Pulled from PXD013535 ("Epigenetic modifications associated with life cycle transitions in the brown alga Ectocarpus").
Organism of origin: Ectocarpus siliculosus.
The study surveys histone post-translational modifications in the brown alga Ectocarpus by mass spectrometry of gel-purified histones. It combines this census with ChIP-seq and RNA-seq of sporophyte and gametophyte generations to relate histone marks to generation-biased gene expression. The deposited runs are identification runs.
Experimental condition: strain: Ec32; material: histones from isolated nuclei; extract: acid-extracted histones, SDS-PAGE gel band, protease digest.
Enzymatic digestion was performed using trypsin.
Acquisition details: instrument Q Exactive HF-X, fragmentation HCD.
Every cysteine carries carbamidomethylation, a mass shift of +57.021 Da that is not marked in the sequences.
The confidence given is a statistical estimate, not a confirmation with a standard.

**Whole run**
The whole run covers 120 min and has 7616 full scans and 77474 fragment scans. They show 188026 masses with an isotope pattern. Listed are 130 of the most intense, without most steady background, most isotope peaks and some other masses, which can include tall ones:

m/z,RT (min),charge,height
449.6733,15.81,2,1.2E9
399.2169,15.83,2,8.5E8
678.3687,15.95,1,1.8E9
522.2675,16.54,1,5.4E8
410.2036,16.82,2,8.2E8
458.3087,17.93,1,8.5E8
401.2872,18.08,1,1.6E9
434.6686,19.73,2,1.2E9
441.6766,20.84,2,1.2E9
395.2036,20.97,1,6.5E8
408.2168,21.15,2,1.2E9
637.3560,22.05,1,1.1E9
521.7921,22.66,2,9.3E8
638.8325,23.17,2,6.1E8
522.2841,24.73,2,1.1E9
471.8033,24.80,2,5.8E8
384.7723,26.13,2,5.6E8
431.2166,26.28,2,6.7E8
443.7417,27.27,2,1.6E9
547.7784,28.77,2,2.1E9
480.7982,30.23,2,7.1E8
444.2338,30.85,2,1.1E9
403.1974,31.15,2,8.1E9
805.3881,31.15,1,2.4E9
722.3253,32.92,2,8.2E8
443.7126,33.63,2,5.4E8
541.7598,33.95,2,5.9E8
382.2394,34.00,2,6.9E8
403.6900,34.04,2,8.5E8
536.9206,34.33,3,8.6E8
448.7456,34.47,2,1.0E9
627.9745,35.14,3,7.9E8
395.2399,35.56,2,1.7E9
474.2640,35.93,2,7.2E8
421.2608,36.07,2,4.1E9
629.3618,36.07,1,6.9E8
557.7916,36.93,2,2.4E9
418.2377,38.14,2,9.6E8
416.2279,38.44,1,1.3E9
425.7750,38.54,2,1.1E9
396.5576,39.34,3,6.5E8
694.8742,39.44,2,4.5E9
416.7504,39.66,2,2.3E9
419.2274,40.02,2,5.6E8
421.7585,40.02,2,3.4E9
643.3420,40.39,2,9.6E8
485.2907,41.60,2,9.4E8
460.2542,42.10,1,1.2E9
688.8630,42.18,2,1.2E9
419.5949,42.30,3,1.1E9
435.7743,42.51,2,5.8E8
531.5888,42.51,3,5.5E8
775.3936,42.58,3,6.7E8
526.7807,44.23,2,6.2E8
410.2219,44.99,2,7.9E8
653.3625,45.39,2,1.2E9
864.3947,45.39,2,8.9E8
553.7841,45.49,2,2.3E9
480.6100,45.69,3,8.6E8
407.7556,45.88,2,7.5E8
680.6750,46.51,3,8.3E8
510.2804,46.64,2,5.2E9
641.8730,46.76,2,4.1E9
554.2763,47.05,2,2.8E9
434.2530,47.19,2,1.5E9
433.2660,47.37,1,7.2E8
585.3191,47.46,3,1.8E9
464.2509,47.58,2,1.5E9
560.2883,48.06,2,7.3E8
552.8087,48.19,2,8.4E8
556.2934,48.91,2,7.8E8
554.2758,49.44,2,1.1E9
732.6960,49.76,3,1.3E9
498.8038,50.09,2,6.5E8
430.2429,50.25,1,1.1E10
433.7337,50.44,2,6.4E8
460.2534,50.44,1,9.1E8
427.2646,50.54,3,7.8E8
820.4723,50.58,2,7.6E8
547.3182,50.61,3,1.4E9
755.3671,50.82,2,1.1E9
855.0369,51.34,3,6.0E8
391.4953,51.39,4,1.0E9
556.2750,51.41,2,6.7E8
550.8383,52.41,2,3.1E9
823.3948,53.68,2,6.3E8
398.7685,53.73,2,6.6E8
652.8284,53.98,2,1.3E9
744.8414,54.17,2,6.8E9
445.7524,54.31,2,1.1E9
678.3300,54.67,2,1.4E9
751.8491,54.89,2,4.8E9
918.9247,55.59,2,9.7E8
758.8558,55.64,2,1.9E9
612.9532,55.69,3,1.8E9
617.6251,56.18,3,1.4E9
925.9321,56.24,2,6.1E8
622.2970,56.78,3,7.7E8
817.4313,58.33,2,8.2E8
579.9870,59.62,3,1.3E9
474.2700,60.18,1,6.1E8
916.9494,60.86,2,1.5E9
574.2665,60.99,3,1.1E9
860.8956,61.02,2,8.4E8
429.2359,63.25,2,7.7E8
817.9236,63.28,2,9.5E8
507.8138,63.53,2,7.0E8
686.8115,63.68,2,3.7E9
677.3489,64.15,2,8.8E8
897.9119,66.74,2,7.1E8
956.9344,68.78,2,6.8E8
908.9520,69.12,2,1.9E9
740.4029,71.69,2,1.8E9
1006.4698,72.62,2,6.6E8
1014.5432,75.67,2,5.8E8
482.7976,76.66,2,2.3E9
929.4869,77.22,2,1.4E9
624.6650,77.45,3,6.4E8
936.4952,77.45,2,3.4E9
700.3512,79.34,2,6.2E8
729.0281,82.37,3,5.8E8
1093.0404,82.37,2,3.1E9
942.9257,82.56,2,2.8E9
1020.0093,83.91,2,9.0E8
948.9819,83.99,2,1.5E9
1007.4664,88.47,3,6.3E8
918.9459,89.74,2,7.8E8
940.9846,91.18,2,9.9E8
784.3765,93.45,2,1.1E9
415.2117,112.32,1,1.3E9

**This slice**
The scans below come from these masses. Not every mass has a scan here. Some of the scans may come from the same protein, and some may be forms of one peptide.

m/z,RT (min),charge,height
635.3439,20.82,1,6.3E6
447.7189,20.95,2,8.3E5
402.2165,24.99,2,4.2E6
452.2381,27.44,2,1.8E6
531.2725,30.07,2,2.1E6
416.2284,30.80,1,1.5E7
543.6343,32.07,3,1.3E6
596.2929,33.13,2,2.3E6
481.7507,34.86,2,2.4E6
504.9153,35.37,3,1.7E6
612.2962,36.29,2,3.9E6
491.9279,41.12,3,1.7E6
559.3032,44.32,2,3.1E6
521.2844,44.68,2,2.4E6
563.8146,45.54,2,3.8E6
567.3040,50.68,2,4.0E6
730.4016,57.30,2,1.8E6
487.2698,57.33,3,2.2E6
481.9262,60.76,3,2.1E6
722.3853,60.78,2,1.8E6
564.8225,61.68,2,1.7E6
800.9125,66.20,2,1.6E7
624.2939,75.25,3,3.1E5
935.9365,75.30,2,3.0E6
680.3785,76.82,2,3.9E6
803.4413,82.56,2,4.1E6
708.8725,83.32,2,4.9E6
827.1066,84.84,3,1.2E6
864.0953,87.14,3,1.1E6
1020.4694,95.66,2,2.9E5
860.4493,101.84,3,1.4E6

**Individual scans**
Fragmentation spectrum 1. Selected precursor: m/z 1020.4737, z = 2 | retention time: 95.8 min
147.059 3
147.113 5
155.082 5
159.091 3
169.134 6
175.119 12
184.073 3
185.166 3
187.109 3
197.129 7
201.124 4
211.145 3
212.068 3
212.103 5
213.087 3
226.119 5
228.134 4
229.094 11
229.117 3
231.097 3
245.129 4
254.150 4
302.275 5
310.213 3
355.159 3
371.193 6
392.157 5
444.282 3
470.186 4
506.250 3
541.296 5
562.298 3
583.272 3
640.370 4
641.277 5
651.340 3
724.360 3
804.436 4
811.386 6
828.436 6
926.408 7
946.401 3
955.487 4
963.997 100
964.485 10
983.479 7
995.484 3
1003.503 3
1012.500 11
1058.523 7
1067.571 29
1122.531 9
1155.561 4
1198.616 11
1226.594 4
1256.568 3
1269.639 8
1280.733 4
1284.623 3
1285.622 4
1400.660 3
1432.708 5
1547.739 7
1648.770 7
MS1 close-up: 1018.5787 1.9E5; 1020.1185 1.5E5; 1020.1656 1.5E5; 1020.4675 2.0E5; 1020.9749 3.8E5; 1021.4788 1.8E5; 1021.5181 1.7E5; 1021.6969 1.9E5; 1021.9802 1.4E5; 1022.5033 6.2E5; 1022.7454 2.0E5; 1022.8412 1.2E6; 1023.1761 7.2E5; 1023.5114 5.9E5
Plausible peptides:
  NNYTDYAMPFMIQYLR, 0.98
Assigned peaks: y1 at 175.119, b2-NH3 at 212.068, b2 at 229.094, b3 at 392.157, y4-NH3 at 562.298, y8 at 1067.571, y9 at 1198.616, y10 at 1269.639, y11 at 1432.708, y12 at 1547.739, y13 at 1648.770

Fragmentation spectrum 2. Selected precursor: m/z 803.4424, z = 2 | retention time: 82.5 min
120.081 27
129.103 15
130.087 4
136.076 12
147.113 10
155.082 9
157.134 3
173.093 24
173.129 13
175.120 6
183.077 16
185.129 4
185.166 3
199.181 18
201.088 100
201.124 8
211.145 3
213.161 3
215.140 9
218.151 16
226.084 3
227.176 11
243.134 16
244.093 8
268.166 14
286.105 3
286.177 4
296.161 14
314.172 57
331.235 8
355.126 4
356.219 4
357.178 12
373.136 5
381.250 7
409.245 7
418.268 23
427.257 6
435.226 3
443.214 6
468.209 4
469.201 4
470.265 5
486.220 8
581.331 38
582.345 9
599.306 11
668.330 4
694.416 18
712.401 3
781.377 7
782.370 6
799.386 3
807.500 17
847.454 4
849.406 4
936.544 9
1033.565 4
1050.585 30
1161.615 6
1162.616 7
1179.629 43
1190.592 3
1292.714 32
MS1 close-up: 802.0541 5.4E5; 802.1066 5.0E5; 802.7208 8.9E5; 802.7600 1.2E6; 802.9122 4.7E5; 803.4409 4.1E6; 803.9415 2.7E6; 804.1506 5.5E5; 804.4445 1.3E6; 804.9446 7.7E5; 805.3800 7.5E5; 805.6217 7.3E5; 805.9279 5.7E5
Plausible peptides:
  EAIIENELIYSLAK, 0.99
Assigned peaks: y1-H2O at 129.103, y1-NH3 at 130.087, Y immonium at 136.076, y1 at 147.113, int(AI-CO) at 157.134, a2 at 173.093, b2-H2O at 183.077, int(AI) at 185.129, int(II-CO) at 199.181, b2 at 201.088, y2-NH3 at 201.124, int(IE-CO) at 215.140, y2 at 218.151, int(EN-H2O) at 226.084, int(II) at 227.176, int(IE) at 243.134, int(EN) at 244.093, a3 at 286.177, b3-H2O at 296.161, b3 at 314.172, y3 at 331.235, int(ENE-H2O) at 355.126, int(IIE) at 356.219, int(IEN) at 357.178, int(ENE) at 373.136, b4-H2O at 409.245, y4 at 418.268, b4 at 427.257, int(YSLA) at 435.226, int(IIEN) at 470.265, int(IENE) at 486.220, y5 at 581.331, y6 at 694.416, b7-H2O at 781.377, b7 at 799.386, y7 at 807.500, y8 at 936.544, y9-NH3 at 1033.565, y9 at 1050.585, y10-H2O at 1161.615, y10-H2O M+1 at 1162.616, y10 at 1179.629, y11 at 1292.714

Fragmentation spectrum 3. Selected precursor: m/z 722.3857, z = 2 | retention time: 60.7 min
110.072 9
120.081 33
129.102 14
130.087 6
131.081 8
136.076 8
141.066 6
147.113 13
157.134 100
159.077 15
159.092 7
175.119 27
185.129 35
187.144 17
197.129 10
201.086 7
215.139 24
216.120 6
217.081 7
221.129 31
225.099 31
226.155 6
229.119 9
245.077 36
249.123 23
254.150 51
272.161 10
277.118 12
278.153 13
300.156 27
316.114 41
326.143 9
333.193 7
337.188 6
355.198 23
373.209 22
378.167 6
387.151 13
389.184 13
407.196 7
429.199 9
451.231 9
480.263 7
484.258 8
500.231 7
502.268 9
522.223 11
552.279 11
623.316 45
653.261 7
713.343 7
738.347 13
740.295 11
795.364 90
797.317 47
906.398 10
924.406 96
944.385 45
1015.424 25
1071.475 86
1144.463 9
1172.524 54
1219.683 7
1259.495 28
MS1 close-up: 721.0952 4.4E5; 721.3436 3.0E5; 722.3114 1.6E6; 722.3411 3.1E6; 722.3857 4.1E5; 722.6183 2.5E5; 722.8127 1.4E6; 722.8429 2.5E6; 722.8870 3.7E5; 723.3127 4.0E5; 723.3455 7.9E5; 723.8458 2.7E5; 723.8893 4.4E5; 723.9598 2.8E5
Plausible peptides:
  SHTISEPIVFWK, 0.85
Assigned peaks: H immonium at 110.072, F immonium at 120.081, y1-H2O at 129.102, y1-NH3 at 130.087, y1 at 147.113, W immonium at 159.092, b2 at 225.099, b3 at 326.143, y2 at 333.193, y3 at 480.263, y10 at 1219.683
Likely also present: AIDEAFGSMDEMK, charge 2, m/z 722.31; its peaks: b2 at 185.129, y2 at 278.153, b3 at 300.156, y3 at 407.196, b4 at 429.199, y4 at 522.223, y5 at 653.261, y6 at 740.295, y7 at 797.317, y8 at 944.385, y9 at 1015.424, y10 at 1144.463, y11 at 1259.495

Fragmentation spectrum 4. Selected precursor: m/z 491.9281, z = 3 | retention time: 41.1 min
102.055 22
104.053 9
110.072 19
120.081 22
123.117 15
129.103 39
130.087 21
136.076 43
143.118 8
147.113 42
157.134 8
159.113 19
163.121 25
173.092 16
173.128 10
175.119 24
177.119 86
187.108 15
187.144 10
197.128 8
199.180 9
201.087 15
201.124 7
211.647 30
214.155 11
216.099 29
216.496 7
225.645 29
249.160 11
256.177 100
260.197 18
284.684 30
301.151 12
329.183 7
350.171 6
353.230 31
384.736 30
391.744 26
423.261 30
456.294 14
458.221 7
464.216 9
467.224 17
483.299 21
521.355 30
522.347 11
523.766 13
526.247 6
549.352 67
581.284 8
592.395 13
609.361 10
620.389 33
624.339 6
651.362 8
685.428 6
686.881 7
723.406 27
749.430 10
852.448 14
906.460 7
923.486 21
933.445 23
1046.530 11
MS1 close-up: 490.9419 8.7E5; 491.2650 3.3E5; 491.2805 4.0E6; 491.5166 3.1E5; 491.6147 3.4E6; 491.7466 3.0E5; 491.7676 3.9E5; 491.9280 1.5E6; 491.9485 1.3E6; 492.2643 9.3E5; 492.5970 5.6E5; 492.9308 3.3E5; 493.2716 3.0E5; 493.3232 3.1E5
Plausible peptides:
  VSQILN(+0.98)GHTGTFAK, 0.80
Assigned peaks: H immonium at 110.072, F immonium at 120.081, y1-H2O at 129.103, y1-NH3 at 130.087, y1 at 147.113, a2 at 159.113, b2 at 187.108, y2-NH3 at 201.124, y9-H2O++ at 458.221, y9++ at 467.224, y10++ at 523.766, y6 at 624.339, y9 at 933.445, y10 at 1046.530

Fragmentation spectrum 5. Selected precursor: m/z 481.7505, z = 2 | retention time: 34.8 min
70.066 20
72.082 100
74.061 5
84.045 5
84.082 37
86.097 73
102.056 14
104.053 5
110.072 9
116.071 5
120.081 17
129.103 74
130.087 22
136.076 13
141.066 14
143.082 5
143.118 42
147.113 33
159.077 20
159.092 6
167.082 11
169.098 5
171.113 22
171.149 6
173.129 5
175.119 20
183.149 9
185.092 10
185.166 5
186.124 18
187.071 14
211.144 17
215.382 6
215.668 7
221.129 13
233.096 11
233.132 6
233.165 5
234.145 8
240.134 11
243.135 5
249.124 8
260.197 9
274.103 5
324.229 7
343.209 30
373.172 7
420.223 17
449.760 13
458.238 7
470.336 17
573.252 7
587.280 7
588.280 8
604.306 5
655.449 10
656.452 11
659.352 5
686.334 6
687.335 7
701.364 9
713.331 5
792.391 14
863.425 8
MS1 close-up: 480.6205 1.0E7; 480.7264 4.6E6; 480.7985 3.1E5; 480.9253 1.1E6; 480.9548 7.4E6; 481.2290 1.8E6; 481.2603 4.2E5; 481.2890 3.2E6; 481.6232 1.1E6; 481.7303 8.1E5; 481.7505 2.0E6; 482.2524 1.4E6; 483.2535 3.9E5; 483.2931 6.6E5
Plausible peptides:
  VADSAVWSK, 0.99
Assigned peaks: V immonium at 72.082, K-NH3 immonium at 84.082, y1-H2O at 129.103, y1-NH3 at 130.087, a2 at 143.118, y1 at 147.113, W immonium at 159.092, b2 at 171.113, y2 at 234.145, int(ADS) at 274.103, b4 at 373.172, y3 at 420.223, y6-H2O at 659.352, y7 at 792.391, y8 at 863.425
Likely also present: GEEKELVGKPLLK, charge 3, m/z 480.62; its peaks: b2 at 187.071, y2 at 260.197, y4 at 470.336, b5 at 573.252, y6 at 655.449, b6 at 686.334

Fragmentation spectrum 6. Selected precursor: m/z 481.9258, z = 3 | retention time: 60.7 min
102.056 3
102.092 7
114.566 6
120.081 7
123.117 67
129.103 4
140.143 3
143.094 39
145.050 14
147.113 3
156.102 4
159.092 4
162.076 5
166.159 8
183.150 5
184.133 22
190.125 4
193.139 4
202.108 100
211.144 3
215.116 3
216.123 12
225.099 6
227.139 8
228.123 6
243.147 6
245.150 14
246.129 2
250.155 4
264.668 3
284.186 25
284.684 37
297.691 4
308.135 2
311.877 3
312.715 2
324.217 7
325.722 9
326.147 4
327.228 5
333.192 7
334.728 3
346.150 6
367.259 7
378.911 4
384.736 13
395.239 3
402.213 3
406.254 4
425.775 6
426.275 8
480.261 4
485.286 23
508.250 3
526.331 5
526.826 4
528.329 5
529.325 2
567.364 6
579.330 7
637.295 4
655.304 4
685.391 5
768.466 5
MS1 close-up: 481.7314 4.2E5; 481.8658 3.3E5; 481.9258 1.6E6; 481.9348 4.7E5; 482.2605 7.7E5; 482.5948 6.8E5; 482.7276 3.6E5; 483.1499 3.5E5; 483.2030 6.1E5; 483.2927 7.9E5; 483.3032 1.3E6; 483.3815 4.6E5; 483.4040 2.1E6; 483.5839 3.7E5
Same neutral mass as scan 3, in a different charge state and at about the same time. Shared peaks include that scan's b2, b3, y1, y2 and y3.
Plausible peptides:
  SHTISEPIVFWK, 0.90
Assigned peaks: E immonium at 102.056, F immonium at 120.081, y1-H2O at 129.103, y1 at 147.113, W immonium at 159.092, b2 at 225.099, b3-H2O at 308.135, b3 at 326.147, y2 at 333.192, y6++ at 395.239, y3 at 480.261, b5-H2O at 508.250, y4 at 579.330, b6-H2O at 637.295, b6 at 655.304

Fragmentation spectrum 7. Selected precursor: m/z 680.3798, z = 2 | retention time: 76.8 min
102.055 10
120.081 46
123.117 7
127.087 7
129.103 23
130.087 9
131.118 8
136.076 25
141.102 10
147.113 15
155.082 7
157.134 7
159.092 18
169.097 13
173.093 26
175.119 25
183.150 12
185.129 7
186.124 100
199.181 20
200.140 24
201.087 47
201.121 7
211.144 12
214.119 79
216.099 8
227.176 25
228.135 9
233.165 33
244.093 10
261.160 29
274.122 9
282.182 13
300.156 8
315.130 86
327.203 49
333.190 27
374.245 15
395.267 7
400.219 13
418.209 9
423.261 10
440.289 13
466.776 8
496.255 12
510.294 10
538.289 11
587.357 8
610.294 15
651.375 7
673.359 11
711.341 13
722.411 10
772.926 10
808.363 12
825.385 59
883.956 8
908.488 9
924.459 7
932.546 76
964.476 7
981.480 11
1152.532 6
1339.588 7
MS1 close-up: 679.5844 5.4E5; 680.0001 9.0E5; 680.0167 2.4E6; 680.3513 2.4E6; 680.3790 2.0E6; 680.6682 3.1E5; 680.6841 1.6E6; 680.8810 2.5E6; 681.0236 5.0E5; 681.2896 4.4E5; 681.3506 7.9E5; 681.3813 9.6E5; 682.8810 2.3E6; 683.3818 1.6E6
Plausible peptides:
  AENLPLAIDYLK, 0.99
Assigned peaks: E immonium at 102.055, y1-H2O at 129.103, y1-NH3 at 130.087, Y immonium at 136.076, y1 at 147.113, a2 at 173.093, b2 at 201.087, int(PLA) at 282.182, int(AID) at 300.156, b3 at 315.130, int(LPLA) at 395.267, y3 at 423.261, y8++ at 466.776, int(PLAID) at 510.294, y4 at 538.289, y5 at 651.375, int(PLAIDY) at 673.359, y6 at 722.411, y8 at 932.546
Likely also present: NVILFIADGNGVNTNYGTR, charge 3, m/z 680.02; its peaks: y1 at 175.119, b2 at 214.119, b3 at 327.203, y3 at 333.190, b4 at 440.289, y4 at 496.255, b5 at 587.357, y5 at 610.294, y6 at 711.341, y7 at 825.385, y8 at 924.459, y9 at 981.480

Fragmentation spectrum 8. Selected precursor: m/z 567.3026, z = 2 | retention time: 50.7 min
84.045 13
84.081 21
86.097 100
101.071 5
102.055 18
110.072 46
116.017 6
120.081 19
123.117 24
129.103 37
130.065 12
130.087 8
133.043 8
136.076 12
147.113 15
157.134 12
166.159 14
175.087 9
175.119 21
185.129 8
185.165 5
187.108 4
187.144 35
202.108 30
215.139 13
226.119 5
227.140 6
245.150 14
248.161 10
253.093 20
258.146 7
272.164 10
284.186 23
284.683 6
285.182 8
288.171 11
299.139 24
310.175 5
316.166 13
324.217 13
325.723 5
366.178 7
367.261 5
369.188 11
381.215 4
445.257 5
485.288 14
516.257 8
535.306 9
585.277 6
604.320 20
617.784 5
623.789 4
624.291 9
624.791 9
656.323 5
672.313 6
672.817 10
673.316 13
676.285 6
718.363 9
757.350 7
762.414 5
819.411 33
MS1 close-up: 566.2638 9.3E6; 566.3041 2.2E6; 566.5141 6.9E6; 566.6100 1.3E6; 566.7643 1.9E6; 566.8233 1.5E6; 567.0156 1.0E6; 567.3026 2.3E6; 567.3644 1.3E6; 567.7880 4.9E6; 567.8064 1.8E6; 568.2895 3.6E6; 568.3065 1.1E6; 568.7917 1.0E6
Plausible peptides:
  HDIIFM(+15.99)ITK, 0.98
Assigned peaks: K-NH3 immonium at 84.081, L/I immonium at 86.097, H immonium at 110.072, F immonium at 120.081, y1-H2O at 129.103, y1-NH3 at 130.087, y1 at 147.113, y2 at 248.161, b2 at 253.093, b3 at 366.178, parent-CH4SO++ at 535.306

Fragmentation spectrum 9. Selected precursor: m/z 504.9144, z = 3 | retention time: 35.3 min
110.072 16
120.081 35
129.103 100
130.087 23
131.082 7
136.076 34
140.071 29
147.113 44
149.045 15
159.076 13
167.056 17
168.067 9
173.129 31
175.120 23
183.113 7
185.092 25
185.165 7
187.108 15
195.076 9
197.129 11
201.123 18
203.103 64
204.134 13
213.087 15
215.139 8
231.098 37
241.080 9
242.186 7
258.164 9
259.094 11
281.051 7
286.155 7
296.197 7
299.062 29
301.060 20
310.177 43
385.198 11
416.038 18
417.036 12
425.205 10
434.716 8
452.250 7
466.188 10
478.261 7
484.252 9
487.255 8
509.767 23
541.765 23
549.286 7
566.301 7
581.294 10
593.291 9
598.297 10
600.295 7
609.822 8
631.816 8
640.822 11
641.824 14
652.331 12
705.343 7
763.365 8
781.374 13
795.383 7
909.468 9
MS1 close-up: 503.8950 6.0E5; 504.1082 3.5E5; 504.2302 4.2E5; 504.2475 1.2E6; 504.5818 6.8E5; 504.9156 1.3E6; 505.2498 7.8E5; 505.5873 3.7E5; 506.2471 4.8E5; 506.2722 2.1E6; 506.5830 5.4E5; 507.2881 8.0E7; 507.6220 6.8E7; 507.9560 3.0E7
Plausible peptides:
  ETSIDVM(+15.99)KEM(+15.99)LGK, 0.99
Assigned peaks: y1-H2O at 129.103, y1-NH3 at 130.087, y1 at 147.113, y2-NH3 at 187.108, a2 at 203.103, y2 at 204.134, b2-H2O at 213.087, b2 at 231.098, y7++ at 434.716, y8-CH4SO++ at 452.250, y8++ at 484.252, y9-CH4SO++ at 509.767, y9++ at 541.765, y5 at 593.291, y11-CH4SO++ at 609.822, y11++ at 641.824

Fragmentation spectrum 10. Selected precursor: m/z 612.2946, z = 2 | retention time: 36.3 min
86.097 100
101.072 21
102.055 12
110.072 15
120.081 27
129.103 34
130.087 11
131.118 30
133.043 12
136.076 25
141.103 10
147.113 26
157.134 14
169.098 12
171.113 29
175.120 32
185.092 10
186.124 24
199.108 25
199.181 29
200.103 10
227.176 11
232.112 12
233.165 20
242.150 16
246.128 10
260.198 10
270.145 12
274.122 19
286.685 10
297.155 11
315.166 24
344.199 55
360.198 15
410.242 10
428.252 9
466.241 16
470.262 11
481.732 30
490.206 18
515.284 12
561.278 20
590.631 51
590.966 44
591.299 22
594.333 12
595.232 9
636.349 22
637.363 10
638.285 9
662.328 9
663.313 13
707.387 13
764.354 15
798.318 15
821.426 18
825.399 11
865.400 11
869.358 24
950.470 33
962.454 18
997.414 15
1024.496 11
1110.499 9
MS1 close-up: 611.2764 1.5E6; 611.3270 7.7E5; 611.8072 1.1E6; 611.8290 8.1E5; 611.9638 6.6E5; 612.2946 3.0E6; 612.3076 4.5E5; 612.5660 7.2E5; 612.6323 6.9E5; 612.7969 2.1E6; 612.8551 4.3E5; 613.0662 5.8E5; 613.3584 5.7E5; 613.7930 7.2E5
Plausible peptides:
  LCENAGLYQR, 0.99
Assigned peaks: L/I immonium at 86.097, Q immonium at 101.072, E immonium at 102.055, C(cam) immonium at 133.043, Y immonium at 136.076, y1 at 175.120, int(AGL) at 242.150, a2 at 246.128, b2 at 274.122, y3 at 466.241, y5 at 636.349, y6 at 707.387, y7 at 821.426, y8 at 950.470, y9 at 1110.499

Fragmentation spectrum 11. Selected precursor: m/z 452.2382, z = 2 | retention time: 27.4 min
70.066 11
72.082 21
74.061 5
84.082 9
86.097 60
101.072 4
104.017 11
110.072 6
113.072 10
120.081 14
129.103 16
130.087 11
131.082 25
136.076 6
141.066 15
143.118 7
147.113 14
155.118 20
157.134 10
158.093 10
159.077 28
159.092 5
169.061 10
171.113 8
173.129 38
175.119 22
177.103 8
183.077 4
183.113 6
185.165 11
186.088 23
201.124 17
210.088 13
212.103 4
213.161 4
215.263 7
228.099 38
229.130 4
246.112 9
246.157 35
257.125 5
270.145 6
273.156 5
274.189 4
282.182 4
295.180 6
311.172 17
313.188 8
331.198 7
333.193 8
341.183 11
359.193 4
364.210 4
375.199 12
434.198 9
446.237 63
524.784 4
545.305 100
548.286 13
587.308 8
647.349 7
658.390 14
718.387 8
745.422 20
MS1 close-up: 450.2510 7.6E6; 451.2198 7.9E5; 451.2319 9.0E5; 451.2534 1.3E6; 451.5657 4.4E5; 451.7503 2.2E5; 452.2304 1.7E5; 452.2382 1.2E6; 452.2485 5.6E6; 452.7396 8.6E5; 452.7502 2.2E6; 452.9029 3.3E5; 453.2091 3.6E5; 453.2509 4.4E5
Plausible peptides:
  ANAVNTWK, 0.80
Assigned peaks: V immonium at 72.082, T immonium at 74.061, K-NH3 immonium at 84.082, y1-H2O at 129.103, y1-NH3 at 130.087, y1 at 147.113, a2 at 158.093, W immonium at 159.092, b2-NH3 at 169.061, b2 at 186.088, a3 at 229.130, b3 at 257.125, y2 at 333.193, y4 at 548.286, y5 at 647.349, y6 at 718.387
Likely also present: ASSIVAEAR, charge 2, m/z 452.25; its peaks: b2 at 159.077, y1 at 175.119, y2 at 246.157, b4 at 359.193, y3 at 375.199, y4 at 446.237, y5 at 545.305, y6 at 658.390, y7 at 745.422

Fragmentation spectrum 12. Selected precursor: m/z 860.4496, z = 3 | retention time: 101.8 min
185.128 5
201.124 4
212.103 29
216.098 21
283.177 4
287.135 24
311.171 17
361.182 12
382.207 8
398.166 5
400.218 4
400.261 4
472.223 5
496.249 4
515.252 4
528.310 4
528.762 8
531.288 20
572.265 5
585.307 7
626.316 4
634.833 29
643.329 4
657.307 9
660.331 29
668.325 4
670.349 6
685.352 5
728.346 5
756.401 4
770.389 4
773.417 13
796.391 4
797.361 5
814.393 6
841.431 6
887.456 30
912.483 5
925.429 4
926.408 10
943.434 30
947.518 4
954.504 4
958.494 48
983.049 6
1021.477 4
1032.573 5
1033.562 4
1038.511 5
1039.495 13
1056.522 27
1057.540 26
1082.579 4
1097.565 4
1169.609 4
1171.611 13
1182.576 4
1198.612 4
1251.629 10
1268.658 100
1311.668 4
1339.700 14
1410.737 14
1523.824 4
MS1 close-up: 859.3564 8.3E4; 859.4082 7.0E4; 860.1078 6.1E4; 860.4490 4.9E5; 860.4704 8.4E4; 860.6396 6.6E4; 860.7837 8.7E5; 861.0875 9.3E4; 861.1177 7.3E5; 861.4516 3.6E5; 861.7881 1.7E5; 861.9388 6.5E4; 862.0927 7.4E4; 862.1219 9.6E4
Plausible peptides:
  TNALGDLEEIIAAPNVANIEGIGER, 0.99
Assigned peaks: int(AL) at 185.128, int(PN) at 212.103, b2 at 216.098, b3 at 287.135, int(PNV) at 311.171, y3 at 361.182, b4-H2O at 382.207, b4 at 400.218, int(PNVAN) at 496.249, y5 at 531.288, b6 at 572.265, y12-NH3++ at 626.316, y12++ at 634.833, y6 at 660.331, b7-NH3 at 668.325, y13++ at 670.349, b7 at 685.352, y7 at 773.417, b8-H2O at 796.391, b8-NH3 at 797.361, b8 at 814.393, y8 at 887.456, b9-H2O at 925.429, b9-NH3 at 926.408, b9 at 943.434, y9 at 958.494, b10-H2O at 1038.511, b10-NH3 at 1039.495, b10 at 1056.522, b11 at 1169.609, y11 at 1171.611, y12-NH3 at 1251.629, y12 at 1268.658, b13 at 1311.668, y13 at 1339.700, y14 at 1410.737, y15 at 1523.824

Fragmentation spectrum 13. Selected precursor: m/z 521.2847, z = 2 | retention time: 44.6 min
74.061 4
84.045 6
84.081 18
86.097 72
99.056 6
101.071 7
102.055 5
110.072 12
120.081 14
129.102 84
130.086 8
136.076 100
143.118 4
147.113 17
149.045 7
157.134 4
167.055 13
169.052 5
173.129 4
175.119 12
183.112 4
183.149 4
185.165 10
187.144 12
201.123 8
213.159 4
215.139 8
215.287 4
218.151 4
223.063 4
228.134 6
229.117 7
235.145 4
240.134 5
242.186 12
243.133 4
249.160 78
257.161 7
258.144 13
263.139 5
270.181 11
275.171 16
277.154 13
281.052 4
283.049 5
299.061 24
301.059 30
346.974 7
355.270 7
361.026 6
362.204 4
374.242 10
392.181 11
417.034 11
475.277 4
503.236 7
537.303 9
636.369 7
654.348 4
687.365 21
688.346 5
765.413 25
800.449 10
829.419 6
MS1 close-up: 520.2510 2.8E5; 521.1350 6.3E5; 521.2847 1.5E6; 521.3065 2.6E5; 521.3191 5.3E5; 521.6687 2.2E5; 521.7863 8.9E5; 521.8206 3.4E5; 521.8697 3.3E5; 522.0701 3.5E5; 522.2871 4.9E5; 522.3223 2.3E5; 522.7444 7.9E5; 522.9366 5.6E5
Plausible peptides:
  YIEVYVQK, 0.99
Assigned peaks: E-H2O immonium at 84.045, K-NH3 immonium at 84.081, L/I immonium at 86.097, Q immonium at 101.071, E immonium at 102.055, y1-H2O at 129.102, y1-NH3 at 130.086, Y immonium at 136.076, y1 at 147.113, int(EV-CO) at 201.123, int(IE-CO) at 215.139, int(VQ) at 228.134, int(EV) at 229.117, int(VY-CO) at 235.145, int(IE) at 243.133, a2 at 249.160, y2-H2O at 257.161, y2-NH3 at 258.144, int(VY) at 263.139, y2 at 275.171, b2 at 277.154, y3 at 374.242, int(EVY) at 392.181, y4 at 537.303, y5 at 636.369, y6 at 765.413

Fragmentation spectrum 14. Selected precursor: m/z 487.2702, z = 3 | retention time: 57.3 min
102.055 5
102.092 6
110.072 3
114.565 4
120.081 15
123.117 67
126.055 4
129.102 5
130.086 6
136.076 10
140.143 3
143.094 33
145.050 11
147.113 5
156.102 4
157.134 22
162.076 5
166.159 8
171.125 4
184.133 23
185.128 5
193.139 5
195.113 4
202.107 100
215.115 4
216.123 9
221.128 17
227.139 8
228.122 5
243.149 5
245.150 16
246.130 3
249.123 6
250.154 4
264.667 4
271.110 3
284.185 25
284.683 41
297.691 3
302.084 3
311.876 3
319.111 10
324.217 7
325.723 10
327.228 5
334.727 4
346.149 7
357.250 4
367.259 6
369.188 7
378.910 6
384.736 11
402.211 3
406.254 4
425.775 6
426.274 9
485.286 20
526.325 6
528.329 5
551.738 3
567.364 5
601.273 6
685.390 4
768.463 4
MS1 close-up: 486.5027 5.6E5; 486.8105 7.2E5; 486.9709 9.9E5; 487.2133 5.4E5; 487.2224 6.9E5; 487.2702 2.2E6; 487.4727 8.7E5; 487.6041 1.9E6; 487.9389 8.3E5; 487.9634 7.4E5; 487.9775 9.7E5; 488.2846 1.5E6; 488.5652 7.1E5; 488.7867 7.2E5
Plausible peptides:
  AITFYLEQHPLK, 0.90
Assigned peaks: E immonium at 102.055, H immonium at 110.072, F immonium at 120.081, y1-H2O at 129.102, y1-NH3 at 130.086, Y immonium at 136.076, y1 at 147.113, a2 at 157.134, b2 at 185.128, y3 at 357.250

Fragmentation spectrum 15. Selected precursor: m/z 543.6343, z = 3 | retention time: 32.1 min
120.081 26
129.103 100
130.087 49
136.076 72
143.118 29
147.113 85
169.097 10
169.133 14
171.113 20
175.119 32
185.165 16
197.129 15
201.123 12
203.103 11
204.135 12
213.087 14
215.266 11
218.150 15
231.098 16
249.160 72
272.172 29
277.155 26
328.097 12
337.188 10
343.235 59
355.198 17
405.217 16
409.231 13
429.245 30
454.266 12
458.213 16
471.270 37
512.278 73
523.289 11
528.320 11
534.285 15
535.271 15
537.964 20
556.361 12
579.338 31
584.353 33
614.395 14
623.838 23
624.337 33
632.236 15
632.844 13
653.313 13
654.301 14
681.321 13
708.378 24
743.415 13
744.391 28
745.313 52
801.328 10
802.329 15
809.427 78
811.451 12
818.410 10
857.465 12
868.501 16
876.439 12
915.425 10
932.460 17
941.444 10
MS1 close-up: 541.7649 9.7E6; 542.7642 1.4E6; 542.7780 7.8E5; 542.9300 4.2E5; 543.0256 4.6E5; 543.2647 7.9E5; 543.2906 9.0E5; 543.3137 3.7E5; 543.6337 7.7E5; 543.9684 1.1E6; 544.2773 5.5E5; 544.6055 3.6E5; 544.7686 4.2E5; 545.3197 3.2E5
Plausible peptides:
  RVSQILNGHTGTFAK, 0.99
Assigned peaks: b2-NH3++ at 120.081, y1-H2O at 129.103, y1-NH3 at 130.087, y1 at 147.113, y2-NH3 at 201.123, y2 at 218.150, b4 at 471.270, y5 at 523.289, parent-NH3+++ at 537.964, a5 at 556.361, b5 at 584.353, b12-H2O++ at 623.838, y6 at 624.337, b12++ at 632.844, y8 at 818.410, b8 at 868.501, y9-NH3 at 915.425, y9 at 932.460

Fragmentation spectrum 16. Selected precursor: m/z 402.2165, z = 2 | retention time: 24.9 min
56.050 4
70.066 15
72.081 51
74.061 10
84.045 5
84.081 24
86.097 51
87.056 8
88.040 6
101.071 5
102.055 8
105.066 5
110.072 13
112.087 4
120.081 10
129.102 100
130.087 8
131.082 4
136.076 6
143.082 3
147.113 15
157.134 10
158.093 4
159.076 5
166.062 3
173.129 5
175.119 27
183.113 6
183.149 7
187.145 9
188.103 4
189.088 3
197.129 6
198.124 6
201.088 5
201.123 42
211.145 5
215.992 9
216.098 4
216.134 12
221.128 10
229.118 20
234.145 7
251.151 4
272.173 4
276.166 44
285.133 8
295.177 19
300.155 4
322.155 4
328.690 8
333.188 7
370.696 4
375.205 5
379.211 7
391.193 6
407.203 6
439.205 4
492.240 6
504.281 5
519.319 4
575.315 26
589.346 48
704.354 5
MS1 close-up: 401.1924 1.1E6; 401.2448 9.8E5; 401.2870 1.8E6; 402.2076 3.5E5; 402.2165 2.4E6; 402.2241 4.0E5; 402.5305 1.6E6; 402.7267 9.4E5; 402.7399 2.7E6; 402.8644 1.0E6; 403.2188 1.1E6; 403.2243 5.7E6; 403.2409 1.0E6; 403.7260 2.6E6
Plausible peptides:
  VEAIDTR, 0.99
Assigned peaks: V immonium at 72.081, T immonium at 74.061, E-H2O immonium at 84.045, L/I immonium at 86.097, D immonium at 88.040, E immonium at 102.055, R-NH3 immonium at 112.087, y1-NH3 at 158.093, y1 at 175.119, a2 at 201.123, b2 at 229.118, y2 at 276.166, b3 at 300.155, y3 at 391.193, y4 at 504.281, y5 at 575.315, y6 at 704.354

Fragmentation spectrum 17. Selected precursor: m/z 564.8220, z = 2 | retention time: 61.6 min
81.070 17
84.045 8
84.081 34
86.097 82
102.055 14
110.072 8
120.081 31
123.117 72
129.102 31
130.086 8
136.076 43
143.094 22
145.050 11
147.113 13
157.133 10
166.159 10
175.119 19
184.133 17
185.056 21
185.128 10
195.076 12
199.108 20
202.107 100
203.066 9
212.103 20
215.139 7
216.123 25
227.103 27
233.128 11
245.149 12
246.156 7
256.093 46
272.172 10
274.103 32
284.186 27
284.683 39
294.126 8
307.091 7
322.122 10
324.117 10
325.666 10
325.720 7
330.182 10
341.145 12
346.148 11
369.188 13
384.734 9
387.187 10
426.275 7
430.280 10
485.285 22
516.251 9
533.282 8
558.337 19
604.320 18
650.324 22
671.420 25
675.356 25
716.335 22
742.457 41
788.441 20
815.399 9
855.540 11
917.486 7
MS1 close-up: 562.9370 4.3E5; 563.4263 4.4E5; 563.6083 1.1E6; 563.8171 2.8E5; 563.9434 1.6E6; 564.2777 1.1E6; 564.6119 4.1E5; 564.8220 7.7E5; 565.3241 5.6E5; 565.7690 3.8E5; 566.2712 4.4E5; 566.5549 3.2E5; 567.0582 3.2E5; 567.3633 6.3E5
Plausible peptides:
  DSALAIQLAAR, 0.99
Assigned peaks: Q-NH3 immonium at 84.045, L/I immonium at 86.097, y1 at 175.119, b2-H2O at 185.056, b2 at 203.066, y2 at 246.156, b3-H2O at 256.093, b3 at 274.103, b4 at 387.187, y4 at 430.280, y5 at 558.337, y6 at 671.420, y7 at 742.457, y8 at 855.540

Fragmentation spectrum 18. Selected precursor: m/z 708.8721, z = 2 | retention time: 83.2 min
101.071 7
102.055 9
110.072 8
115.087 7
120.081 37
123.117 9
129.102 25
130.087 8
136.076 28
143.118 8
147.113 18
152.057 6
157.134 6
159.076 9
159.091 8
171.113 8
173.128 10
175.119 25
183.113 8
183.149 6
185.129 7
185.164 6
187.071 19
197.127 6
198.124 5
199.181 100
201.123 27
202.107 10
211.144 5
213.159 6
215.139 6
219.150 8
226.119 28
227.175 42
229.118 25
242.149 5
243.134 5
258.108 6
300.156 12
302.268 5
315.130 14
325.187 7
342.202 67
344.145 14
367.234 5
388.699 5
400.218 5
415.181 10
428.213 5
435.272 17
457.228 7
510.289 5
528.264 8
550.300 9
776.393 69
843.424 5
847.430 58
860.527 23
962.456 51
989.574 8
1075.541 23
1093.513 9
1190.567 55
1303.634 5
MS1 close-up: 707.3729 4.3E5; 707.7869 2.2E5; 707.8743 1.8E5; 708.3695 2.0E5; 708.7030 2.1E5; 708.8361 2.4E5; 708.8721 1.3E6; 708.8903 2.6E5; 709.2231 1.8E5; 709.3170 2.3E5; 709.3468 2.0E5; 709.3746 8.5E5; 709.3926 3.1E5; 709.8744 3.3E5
Plausible peptides:
  LLDLDAPEDFIR, 0.99
Assigned peaks: E immonium at 102.055, F immonium at 120.081, int(DA-CO) at 159.076, y1 at 175.119, int(DA) at 187.071, a2 at 199.181, int(LD-CO) at 201.123, b2 at 227.175, int(LD) at 229.118, int(LDA) at 300.156, b3 at 342.202, int(DLD) at 344.145, y6++ at 388.699, int(DLDA) at 415.181, y3 at 435.272, int(LDLD) at 457.228, y4 at 550.300, y6 at 776.393, y7 at 847.430, y8 at 962.456, y9 at 1075.541, y10 at 1190.567

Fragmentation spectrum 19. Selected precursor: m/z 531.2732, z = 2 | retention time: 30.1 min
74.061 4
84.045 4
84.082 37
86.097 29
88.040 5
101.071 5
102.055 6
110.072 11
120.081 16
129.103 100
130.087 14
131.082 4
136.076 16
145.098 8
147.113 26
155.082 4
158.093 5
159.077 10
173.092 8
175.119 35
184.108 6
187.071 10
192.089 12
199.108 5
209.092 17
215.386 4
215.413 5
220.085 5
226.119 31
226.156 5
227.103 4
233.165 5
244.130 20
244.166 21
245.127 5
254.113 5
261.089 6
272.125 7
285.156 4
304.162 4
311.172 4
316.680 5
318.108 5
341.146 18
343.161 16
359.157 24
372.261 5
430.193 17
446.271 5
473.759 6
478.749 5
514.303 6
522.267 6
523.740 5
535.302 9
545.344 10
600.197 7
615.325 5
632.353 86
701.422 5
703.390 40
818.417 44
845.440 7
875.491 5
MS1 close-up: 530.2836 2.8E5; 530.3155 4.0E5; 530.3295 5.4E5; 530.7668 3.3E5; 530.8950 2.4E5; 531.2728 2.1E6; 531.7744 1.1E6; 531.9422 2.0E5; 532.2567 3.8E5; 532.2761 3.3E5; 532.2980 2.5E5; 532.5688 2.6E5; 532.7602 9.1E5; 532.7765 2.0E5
Plausible peptides:
  DKDAPGGVFR, 0.99
Assigned peaks: K-NH3 immonium at 84.082, a1 at 88.040, F immonium at 120.081, int(PG) at 155.082, y1-NH3 at 158.093, int(DA-CO) at 159.077, y1 at 175.119, int(DA) at 187.071, b2-H2O at 226.119, b2-NH3 at 227.103, b2 at 244.130, int(PGGV) at 311.172, y6++ at 316.680, b3-H2O at 341.146, b3 at 359.157, b4 at 430.193, y9++ at 473.759, parent-H2O++ at 522.267, y5 at 535.302, y6-NH3 at 615.325, y6 at 632.353, y7 at 703.390, y8 at 818.417

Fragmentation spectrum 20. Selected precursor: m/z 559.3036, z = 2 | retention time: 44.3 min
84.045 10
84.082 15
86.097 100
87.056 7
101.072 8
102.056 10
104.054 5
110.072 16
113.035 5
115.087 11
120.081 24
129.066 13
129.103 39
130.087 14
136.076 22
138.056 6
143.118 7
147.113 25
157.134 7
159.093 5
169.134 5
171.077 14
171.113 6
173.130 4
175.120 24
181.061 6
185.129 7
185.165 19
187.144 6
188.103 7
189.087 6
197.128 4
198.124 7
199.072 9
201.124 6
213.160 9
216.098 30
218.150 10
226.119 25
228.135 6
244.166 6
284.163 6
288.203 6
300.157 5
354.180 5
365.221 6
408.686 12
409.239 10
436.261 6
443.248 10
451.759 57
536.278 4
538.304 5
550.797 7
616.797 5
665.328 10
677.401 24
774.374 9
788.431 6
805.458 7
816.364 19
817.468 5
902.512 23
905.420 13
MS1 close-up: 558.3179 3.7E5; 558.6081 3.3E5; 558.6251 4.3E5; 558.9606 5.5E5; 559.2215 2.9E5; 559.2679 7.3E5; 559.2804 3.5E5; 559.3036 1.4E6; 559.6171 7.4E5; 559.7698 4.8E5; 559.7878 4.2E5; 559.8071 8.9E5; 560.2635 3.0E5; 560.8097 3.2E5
Plausible peptides:
  TNPQGALAFAK, 0.99
Assigned peaks: Q-NH3 immonium at 84.045, K-NH3 immonium at 84.082, L/I immonium at 86.097, N immonium at 87.056, Q immonium at 101.072, F immonium at 120.081, int(GA) at 129.066, y1-H2O at 129.103, y1-NH3 at 130.087, y1 at 147.113, int(AL-CO) at 157.134, int(AL) at 185.129, a2 at 188.103, int(PQ-CO) at 198.124, b2-NH3 at 199.072, y2-NH3 at 201.124, b2 at 216.098, y2 at 218.150, int(PQ) at 226.119, int(PQGA) at 354.180, y3 at 365.221, y4 at 436.261, y9-NH3++ at 443.248, y9++ at 451.759, int(PQGALA) at 538.304, parent-NH3++ at 550.797, b7-NH3 at 665.328, y7 at 677.401, y8-NH3 at 788.431, y8 at 805.458, y9 at 902.512

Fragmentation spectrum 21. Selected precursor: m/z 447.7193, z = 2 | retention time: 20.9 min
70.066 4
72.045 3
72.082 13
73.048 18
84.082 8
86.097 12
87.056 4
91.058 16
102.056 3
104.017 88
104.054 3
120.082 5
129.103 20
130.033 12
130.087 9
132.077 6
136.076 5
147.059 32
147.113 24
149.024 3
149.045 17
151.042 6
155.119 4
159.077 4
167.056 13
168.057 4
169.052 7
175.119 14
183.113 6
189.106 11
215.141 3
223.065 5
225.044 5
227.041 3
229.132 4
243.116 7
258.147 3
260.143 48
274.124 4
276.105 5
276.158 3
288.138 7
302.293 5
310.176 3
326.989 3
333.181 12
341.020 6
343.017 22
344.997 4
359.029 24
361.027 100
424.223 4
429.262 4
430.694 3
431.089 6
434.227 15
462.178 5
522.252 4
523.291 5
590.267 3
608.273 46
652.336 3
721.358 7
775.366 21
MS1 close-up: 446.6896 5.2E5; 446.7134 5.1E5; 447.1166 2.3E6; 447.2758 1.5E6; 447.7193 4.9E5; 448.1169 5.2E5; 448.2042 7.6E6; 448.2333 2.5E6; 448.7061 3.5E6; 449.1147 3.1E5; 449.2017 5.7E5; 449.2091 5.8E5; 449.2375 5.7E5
Plausible peptides:
  NQEVNYK, 0.85
Assigned peaks: V immonium at 72.082, K-NH3 immonium at 84.082, a1 at 87.056, E immonium at 102.056, y1-H2O at 129.103, y1-NH3 at 130.087, Y immonium at 136.076, y1 at 147.113, y2 at 310.176, y3 at 424.223, y4 at 523.291, y5 at 652.336

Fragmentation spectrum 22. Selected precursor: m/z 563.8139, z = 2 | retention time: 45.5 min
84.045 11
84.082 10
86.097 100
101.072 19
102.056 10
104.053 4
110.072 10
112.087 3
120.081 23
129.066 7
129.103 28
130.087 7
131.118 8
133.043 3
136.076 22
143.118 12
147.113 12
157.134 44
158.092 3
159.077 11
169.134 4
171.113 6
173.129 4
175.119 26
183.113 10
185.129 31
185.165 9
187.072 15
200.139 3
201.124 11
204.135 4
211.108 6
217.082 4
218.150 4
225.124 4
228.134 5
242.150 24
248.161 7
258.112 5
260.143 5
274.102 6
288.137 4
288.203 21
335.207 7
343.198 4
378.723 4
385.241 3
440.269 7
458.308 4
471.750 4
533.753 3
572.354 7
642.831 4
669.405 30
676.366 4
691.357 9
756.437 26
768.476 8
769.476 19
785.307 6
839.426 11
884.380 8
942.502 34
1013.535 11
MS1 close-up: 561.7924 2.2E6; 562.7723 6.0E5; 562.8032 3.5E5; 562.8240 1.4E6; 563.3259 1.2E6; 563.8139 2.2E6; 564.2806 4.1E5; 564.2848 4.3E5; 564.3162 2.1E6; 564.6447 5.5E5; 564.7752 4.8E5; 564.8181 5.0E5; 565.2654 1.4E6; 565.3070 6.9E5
Plausible peptides:
  LAGESPNGLLR, 0.99
Assigned peaks: E-H2O immonium at 84.045, L/I immonium at 86.097, int(AG-CO) at 101.072, E immonium at 102.056, R-NH3 immonium at 112.087, int(AG) at 129.066, int(GL-CO) at 143.118, a2 at 157.134, y1-NH3 at 158.092, int(GE-CO) at 159.077, int(GL) at 171.113, y1 at 175.119, b2 at 185.129, int(GE) at 187.072, int(ES) at 217.082, b3 at 242.150, int(GES) at 274.102, y2 at 288.203, y6++ at 335.207, y7++ at 378.723, y4 at 458.308, y9++ at 471.750, y5 at 572.354, y6 at 669.405, y7 at 756.437, b9 at 839.426, y9 at 942.502, y10 at 1013.535

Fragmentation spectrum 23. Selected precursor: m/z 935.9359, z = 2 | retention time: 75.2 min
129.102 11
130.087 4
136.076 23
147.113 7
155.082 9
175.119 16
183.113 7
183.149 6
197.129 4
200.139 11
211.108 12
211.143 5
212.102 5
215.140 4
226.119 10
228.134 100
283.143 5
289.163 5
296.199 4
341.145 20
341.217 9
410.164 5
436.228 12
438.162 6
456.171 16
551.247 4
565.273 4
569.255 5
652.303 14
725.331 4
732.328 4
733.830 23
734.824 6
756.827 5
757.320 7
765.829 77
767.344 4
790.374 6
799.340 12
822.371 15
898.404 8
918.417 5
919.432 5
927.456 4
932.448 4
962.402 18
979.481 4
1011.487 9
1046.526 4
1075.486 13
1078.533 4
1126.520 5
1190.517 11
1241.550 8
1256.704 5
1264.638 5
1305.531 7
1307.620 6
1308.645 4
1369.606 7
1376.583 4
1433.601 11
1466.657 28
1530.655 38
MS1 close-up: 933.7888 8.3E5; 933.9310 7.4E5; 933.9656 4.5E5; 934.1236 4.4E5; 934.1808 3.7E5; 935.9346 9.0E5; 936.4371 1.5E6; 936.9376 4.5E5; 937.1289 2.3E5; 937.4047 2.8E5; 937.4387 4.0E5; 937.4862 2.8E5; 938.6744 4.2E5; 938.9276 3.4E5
Plausible peptides:
  LNLPGADDLYM(+15.99)SEFNR, 0.99
Assigned peaks: Y immonium at 136.076, int(PG) at 155.082, y1 at 175.119, int(LP-CO) at 183.149, a2 at 200.139, b2-NH3 at 211.108, int(LP) at 211.143, int(PGA) at 226.119, b2 at 228.134, y2 at 289.163, int(PGAD) at 341.145, b3 at 341.217, y3 at 436.228, int(PGADD) at 456.171, y4 at 565.273, int(PGADDL) at 569.255, y5 at 652.303, y13-CH4SO++ at 733.830, y13-H2O++ at 756.827, y13-NH3++ at 757.320, y13++ at 765.829, y14-CH4SO++ at 790.374, y6 at 799.340, y14++ at 822.371, y7-CH4SO at 898.404, y7 at 962.402, y8-CH4SO at 1011.487, y8 at 1075.486, y9-CH4SO at 1126.520, y9 at 1190.517, y10 at 1305.531, y12-CH4SO at 1369.606, y11 at 1376.583, y12 at 1433.601, y13-CH4SO at 1466.657, y13 at 1530.655

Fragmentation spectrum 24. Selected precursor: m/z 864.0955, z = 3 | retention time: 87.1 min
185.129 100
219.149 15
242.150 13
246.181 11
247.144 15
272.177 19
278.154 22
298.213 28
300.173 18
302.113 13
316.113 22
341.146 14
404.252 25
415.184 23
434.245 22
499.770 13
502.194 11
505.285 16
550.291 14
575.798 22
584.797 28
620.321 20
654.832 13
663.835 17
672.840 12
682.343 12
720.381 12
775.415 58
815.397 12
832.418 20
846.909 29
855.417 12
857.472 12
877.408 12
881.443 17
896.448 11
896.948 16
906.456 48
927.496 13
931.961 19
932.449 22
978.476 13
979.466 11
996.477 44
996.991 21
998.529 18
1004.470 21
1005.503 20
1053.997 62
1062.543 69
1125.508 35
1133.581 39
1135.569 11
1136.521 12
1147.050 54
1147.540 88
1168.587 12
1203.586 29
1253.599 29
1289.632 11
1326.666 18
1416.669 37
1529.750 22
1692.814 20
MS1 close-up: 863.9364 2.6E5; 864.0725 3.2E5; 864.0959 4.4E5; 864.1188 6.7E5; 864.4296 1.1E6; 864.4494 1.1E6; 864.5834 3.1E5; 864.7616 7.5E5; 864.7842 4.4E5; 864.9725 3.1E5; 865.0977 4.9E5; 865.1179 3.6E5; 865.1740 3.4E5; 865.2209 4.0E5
Plausible peptides:
  ALLWDEAVYLYKEDAQYDSAVK, 0.99
Assigned peaks: b2 at 185.129, y2 at 246.181, b3 at 298.213, int(DEA) at 316.113, y4 at 404.252, int(DEAV) at 415.184, int(WDEA) at 502.194, y6 at 682.343, y14++ at 846.909, b14++ at 855.417, y8 at 881.443, y15++ at 896.448, y15++ M+1 at 896.948, y16++ at 931.961, y9 at 996.477, y18++ at 1053.997, y10 at 1125.508, y19++ at 1147.050, y20++ at 1203.586, y11 at 1253.599, y12 at 1416.669, y13 at 1529.750, y14 at 1692.814
Likely also present: LAGVGNAATTAATSASLAGVMGNVAGVMK, charge 3, m/z 864.12; its peaks: b3 at 242.150, y2 at 278.154, y4 at 434.245, y8 at 775.415, y9 at 906.456, b11 at 927.496, b12 at 998.529, y11 at 1062.543, y12 at 1133.581

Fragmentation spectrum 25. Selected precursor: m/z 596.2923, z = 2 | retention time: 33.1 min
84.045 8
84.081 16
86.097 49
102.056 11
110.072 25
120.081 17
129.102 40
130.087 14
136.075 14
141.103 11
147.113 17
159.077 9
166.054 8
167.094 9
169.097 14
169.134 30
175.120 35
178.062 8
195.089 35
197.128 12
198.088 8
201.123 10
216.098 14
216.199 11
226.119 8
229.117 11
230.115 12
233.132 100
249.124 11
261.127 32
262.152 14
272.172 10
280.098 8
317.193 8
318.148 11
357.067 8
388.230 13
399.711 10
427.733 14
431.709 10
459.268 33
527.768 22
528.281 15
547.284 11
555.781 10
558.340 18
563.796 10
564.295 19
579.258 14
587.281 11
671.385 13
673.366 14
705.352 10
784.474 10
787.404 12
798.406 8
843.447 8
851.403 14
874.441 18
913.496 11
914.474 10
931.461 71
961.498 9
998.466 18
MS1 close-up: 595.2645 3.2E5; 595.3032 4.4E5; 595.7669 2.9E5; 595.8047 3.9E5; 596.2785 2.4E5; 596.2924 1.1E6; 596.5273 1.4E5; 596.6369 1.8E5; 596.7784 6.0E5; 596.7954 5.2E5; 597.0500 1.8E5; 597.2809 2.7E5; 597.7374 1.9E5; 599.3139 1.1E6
Plausible peptides:
  M(+15.99)LGSNDVAAAAR, 0.99
Assigned peaks: L/I immonium at 86.097, y1 at 175.120, b2-CH4SO at 197.128, a2 at 233.132, b2 at 261.127, y3 at 317.193, b3 at 318.148, y4 at 388.230, y5 at 459.268, y6 at 558.340, parent-CH4SO++ at 564.295, parent-H2O++ at 587.281, y7 at 673.366, y8 at 787.404, y9 at 874.441, y10 at 931.461

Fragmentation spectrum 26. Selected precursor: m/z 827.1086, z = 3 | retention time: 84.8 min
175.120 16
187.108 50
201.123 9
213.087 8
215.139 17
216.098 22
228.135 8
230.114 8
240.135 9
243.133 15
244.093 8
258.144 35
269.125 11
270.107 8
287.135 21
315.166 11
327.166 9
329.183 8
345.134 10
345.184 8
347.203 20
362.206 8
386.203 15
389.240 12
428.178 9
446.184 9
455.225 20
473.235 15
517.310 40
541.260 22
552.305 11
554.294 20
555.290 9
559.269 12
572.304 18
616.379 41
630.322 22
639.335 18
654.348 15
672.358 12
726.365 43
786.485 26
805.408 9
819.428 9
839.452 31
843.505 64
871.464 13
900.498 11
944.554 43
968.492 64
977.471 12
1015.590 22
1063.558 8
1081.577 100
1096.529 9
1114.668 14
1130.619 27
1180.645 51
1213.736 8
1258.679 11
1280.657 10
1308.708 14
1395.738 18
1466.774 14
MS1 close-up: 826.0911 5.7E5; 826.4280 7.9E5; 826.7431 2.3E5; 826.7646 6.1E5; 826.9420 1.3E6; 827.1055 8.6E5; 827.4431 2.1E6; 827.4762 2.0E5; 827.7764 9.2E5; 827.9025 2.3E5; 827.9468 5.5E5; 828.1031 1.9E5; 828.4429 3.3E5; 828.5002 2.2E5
Plausible peptides:
  ISEQTIFVTTTQDATGGIVGITAR, 0.99
Assigned peaks: y1 at 175.120, b2 at 201.123, int(TGG) at 216.098, int(GGI) at 228.135, int(ATG) at 230.114, int(ATGG) at 287.135, int(TGGI) at 329.183, y3 at 347.203, int(TIF) at 362.206, y5 at 517.310, b5-H2O at 541.260, b5 at 559.269, y6 at 616.379, b6-H2O at 654.348, b6 at 672.358, y8 at 786.485, b7 at 819.428, y9 at 843.505, y10 at 944.554, y11 at 1015.590, y12 at 1130.619, y13 at 1258.679

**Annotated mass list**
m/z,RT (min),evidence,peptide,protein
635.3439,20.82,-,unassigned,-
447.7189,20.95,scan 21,NQEVNYK,CHC
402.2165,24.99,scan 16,VEAIDTR,CHC
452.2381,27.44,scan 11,ANAVNTWK (uncertain),"CHC, if the peptide is right"
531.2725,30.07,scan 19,DKDAPGGVFR,CHC
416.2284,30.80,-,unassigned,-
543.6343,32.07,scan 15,RVSQILNGHTGTFAK,CHC
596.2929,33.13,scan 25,M(+15.99)LGSNDVAAAAR,CHC
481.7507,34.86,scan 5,VADSAVWSK,CHC
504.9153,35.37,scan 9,ETSIDVM(+15.99)KEM(+15.99)LGK,CHC
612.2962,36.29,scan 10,LCENAGLYQR,CHC
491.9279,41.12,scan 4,VSQILN(+0.98)GHTGTFAK (uncertain),"CHC, if the peptide is right"
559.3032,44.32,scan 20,TNPQGALAFAK,CHC
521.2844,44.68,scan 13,YIEVYVQK,CHC
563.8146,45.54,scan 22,LAGESPNGLLR,CHC
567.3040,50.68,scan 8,HDIIFM(+15.99)ITK,CHC
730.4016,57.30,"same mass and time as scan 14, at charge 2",AITFYLEQHPLK,CHC
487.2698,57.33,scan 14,AITFYLEQHPLK,CHC
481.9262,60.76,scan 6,SHTISEPIVFWK,CHC
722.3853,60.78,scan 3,SHTISEPIVFWK,CHC
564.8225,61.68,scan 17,DSALAIQLAAR,CHC
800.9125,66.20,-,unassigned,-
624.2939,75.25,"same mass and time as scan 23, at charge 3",LNLPGADDLYM(+15.99)SEFNR,CHC
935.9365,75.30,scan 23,LNLPGADDLYM(+15.99)SEFNR,CHC
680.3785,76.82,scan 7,AENLPLAIDYLK,CHC
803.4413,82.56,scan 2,EAIIENELIYSLAK,CHC
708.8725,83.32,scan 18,LLDLDAPEDFIR,CHC
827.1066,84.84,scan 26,ISEQTIFVTTTQDATGGIVGITAR,CHC
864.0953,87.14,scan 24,ALLWDEAVYLYKEDAQYDSAVK,CHC
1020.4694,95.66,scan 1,NNYTDYAMPFMIQYLR,CHC
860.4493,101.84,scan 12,TNALGDLEEIIAAPNVANIEGIGER,CHC

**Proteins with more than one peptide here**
- Scans 1, 2, 3, 5, 6, 7, 8, 9, 10, 12, 13, 14, 15, 16, 17, 18, 19, 20, 21, 22, 23, 24, 25 and 26: 23 peptides of Clathrin heavy chain (CHC, D7FWD1). These scans cover residues 86-97, 175-189, 223-232, 258-266, 286-309, 333-382, 513-523, 606-615, 651-663, 789-796, 809-820, 1112-1120, 1176-1214, 1341-1362, 1385-1403, 1427-1438, 1575-1590 and 1596-1602 of its 1699 residues. Scans 4 and 11 may belong here too.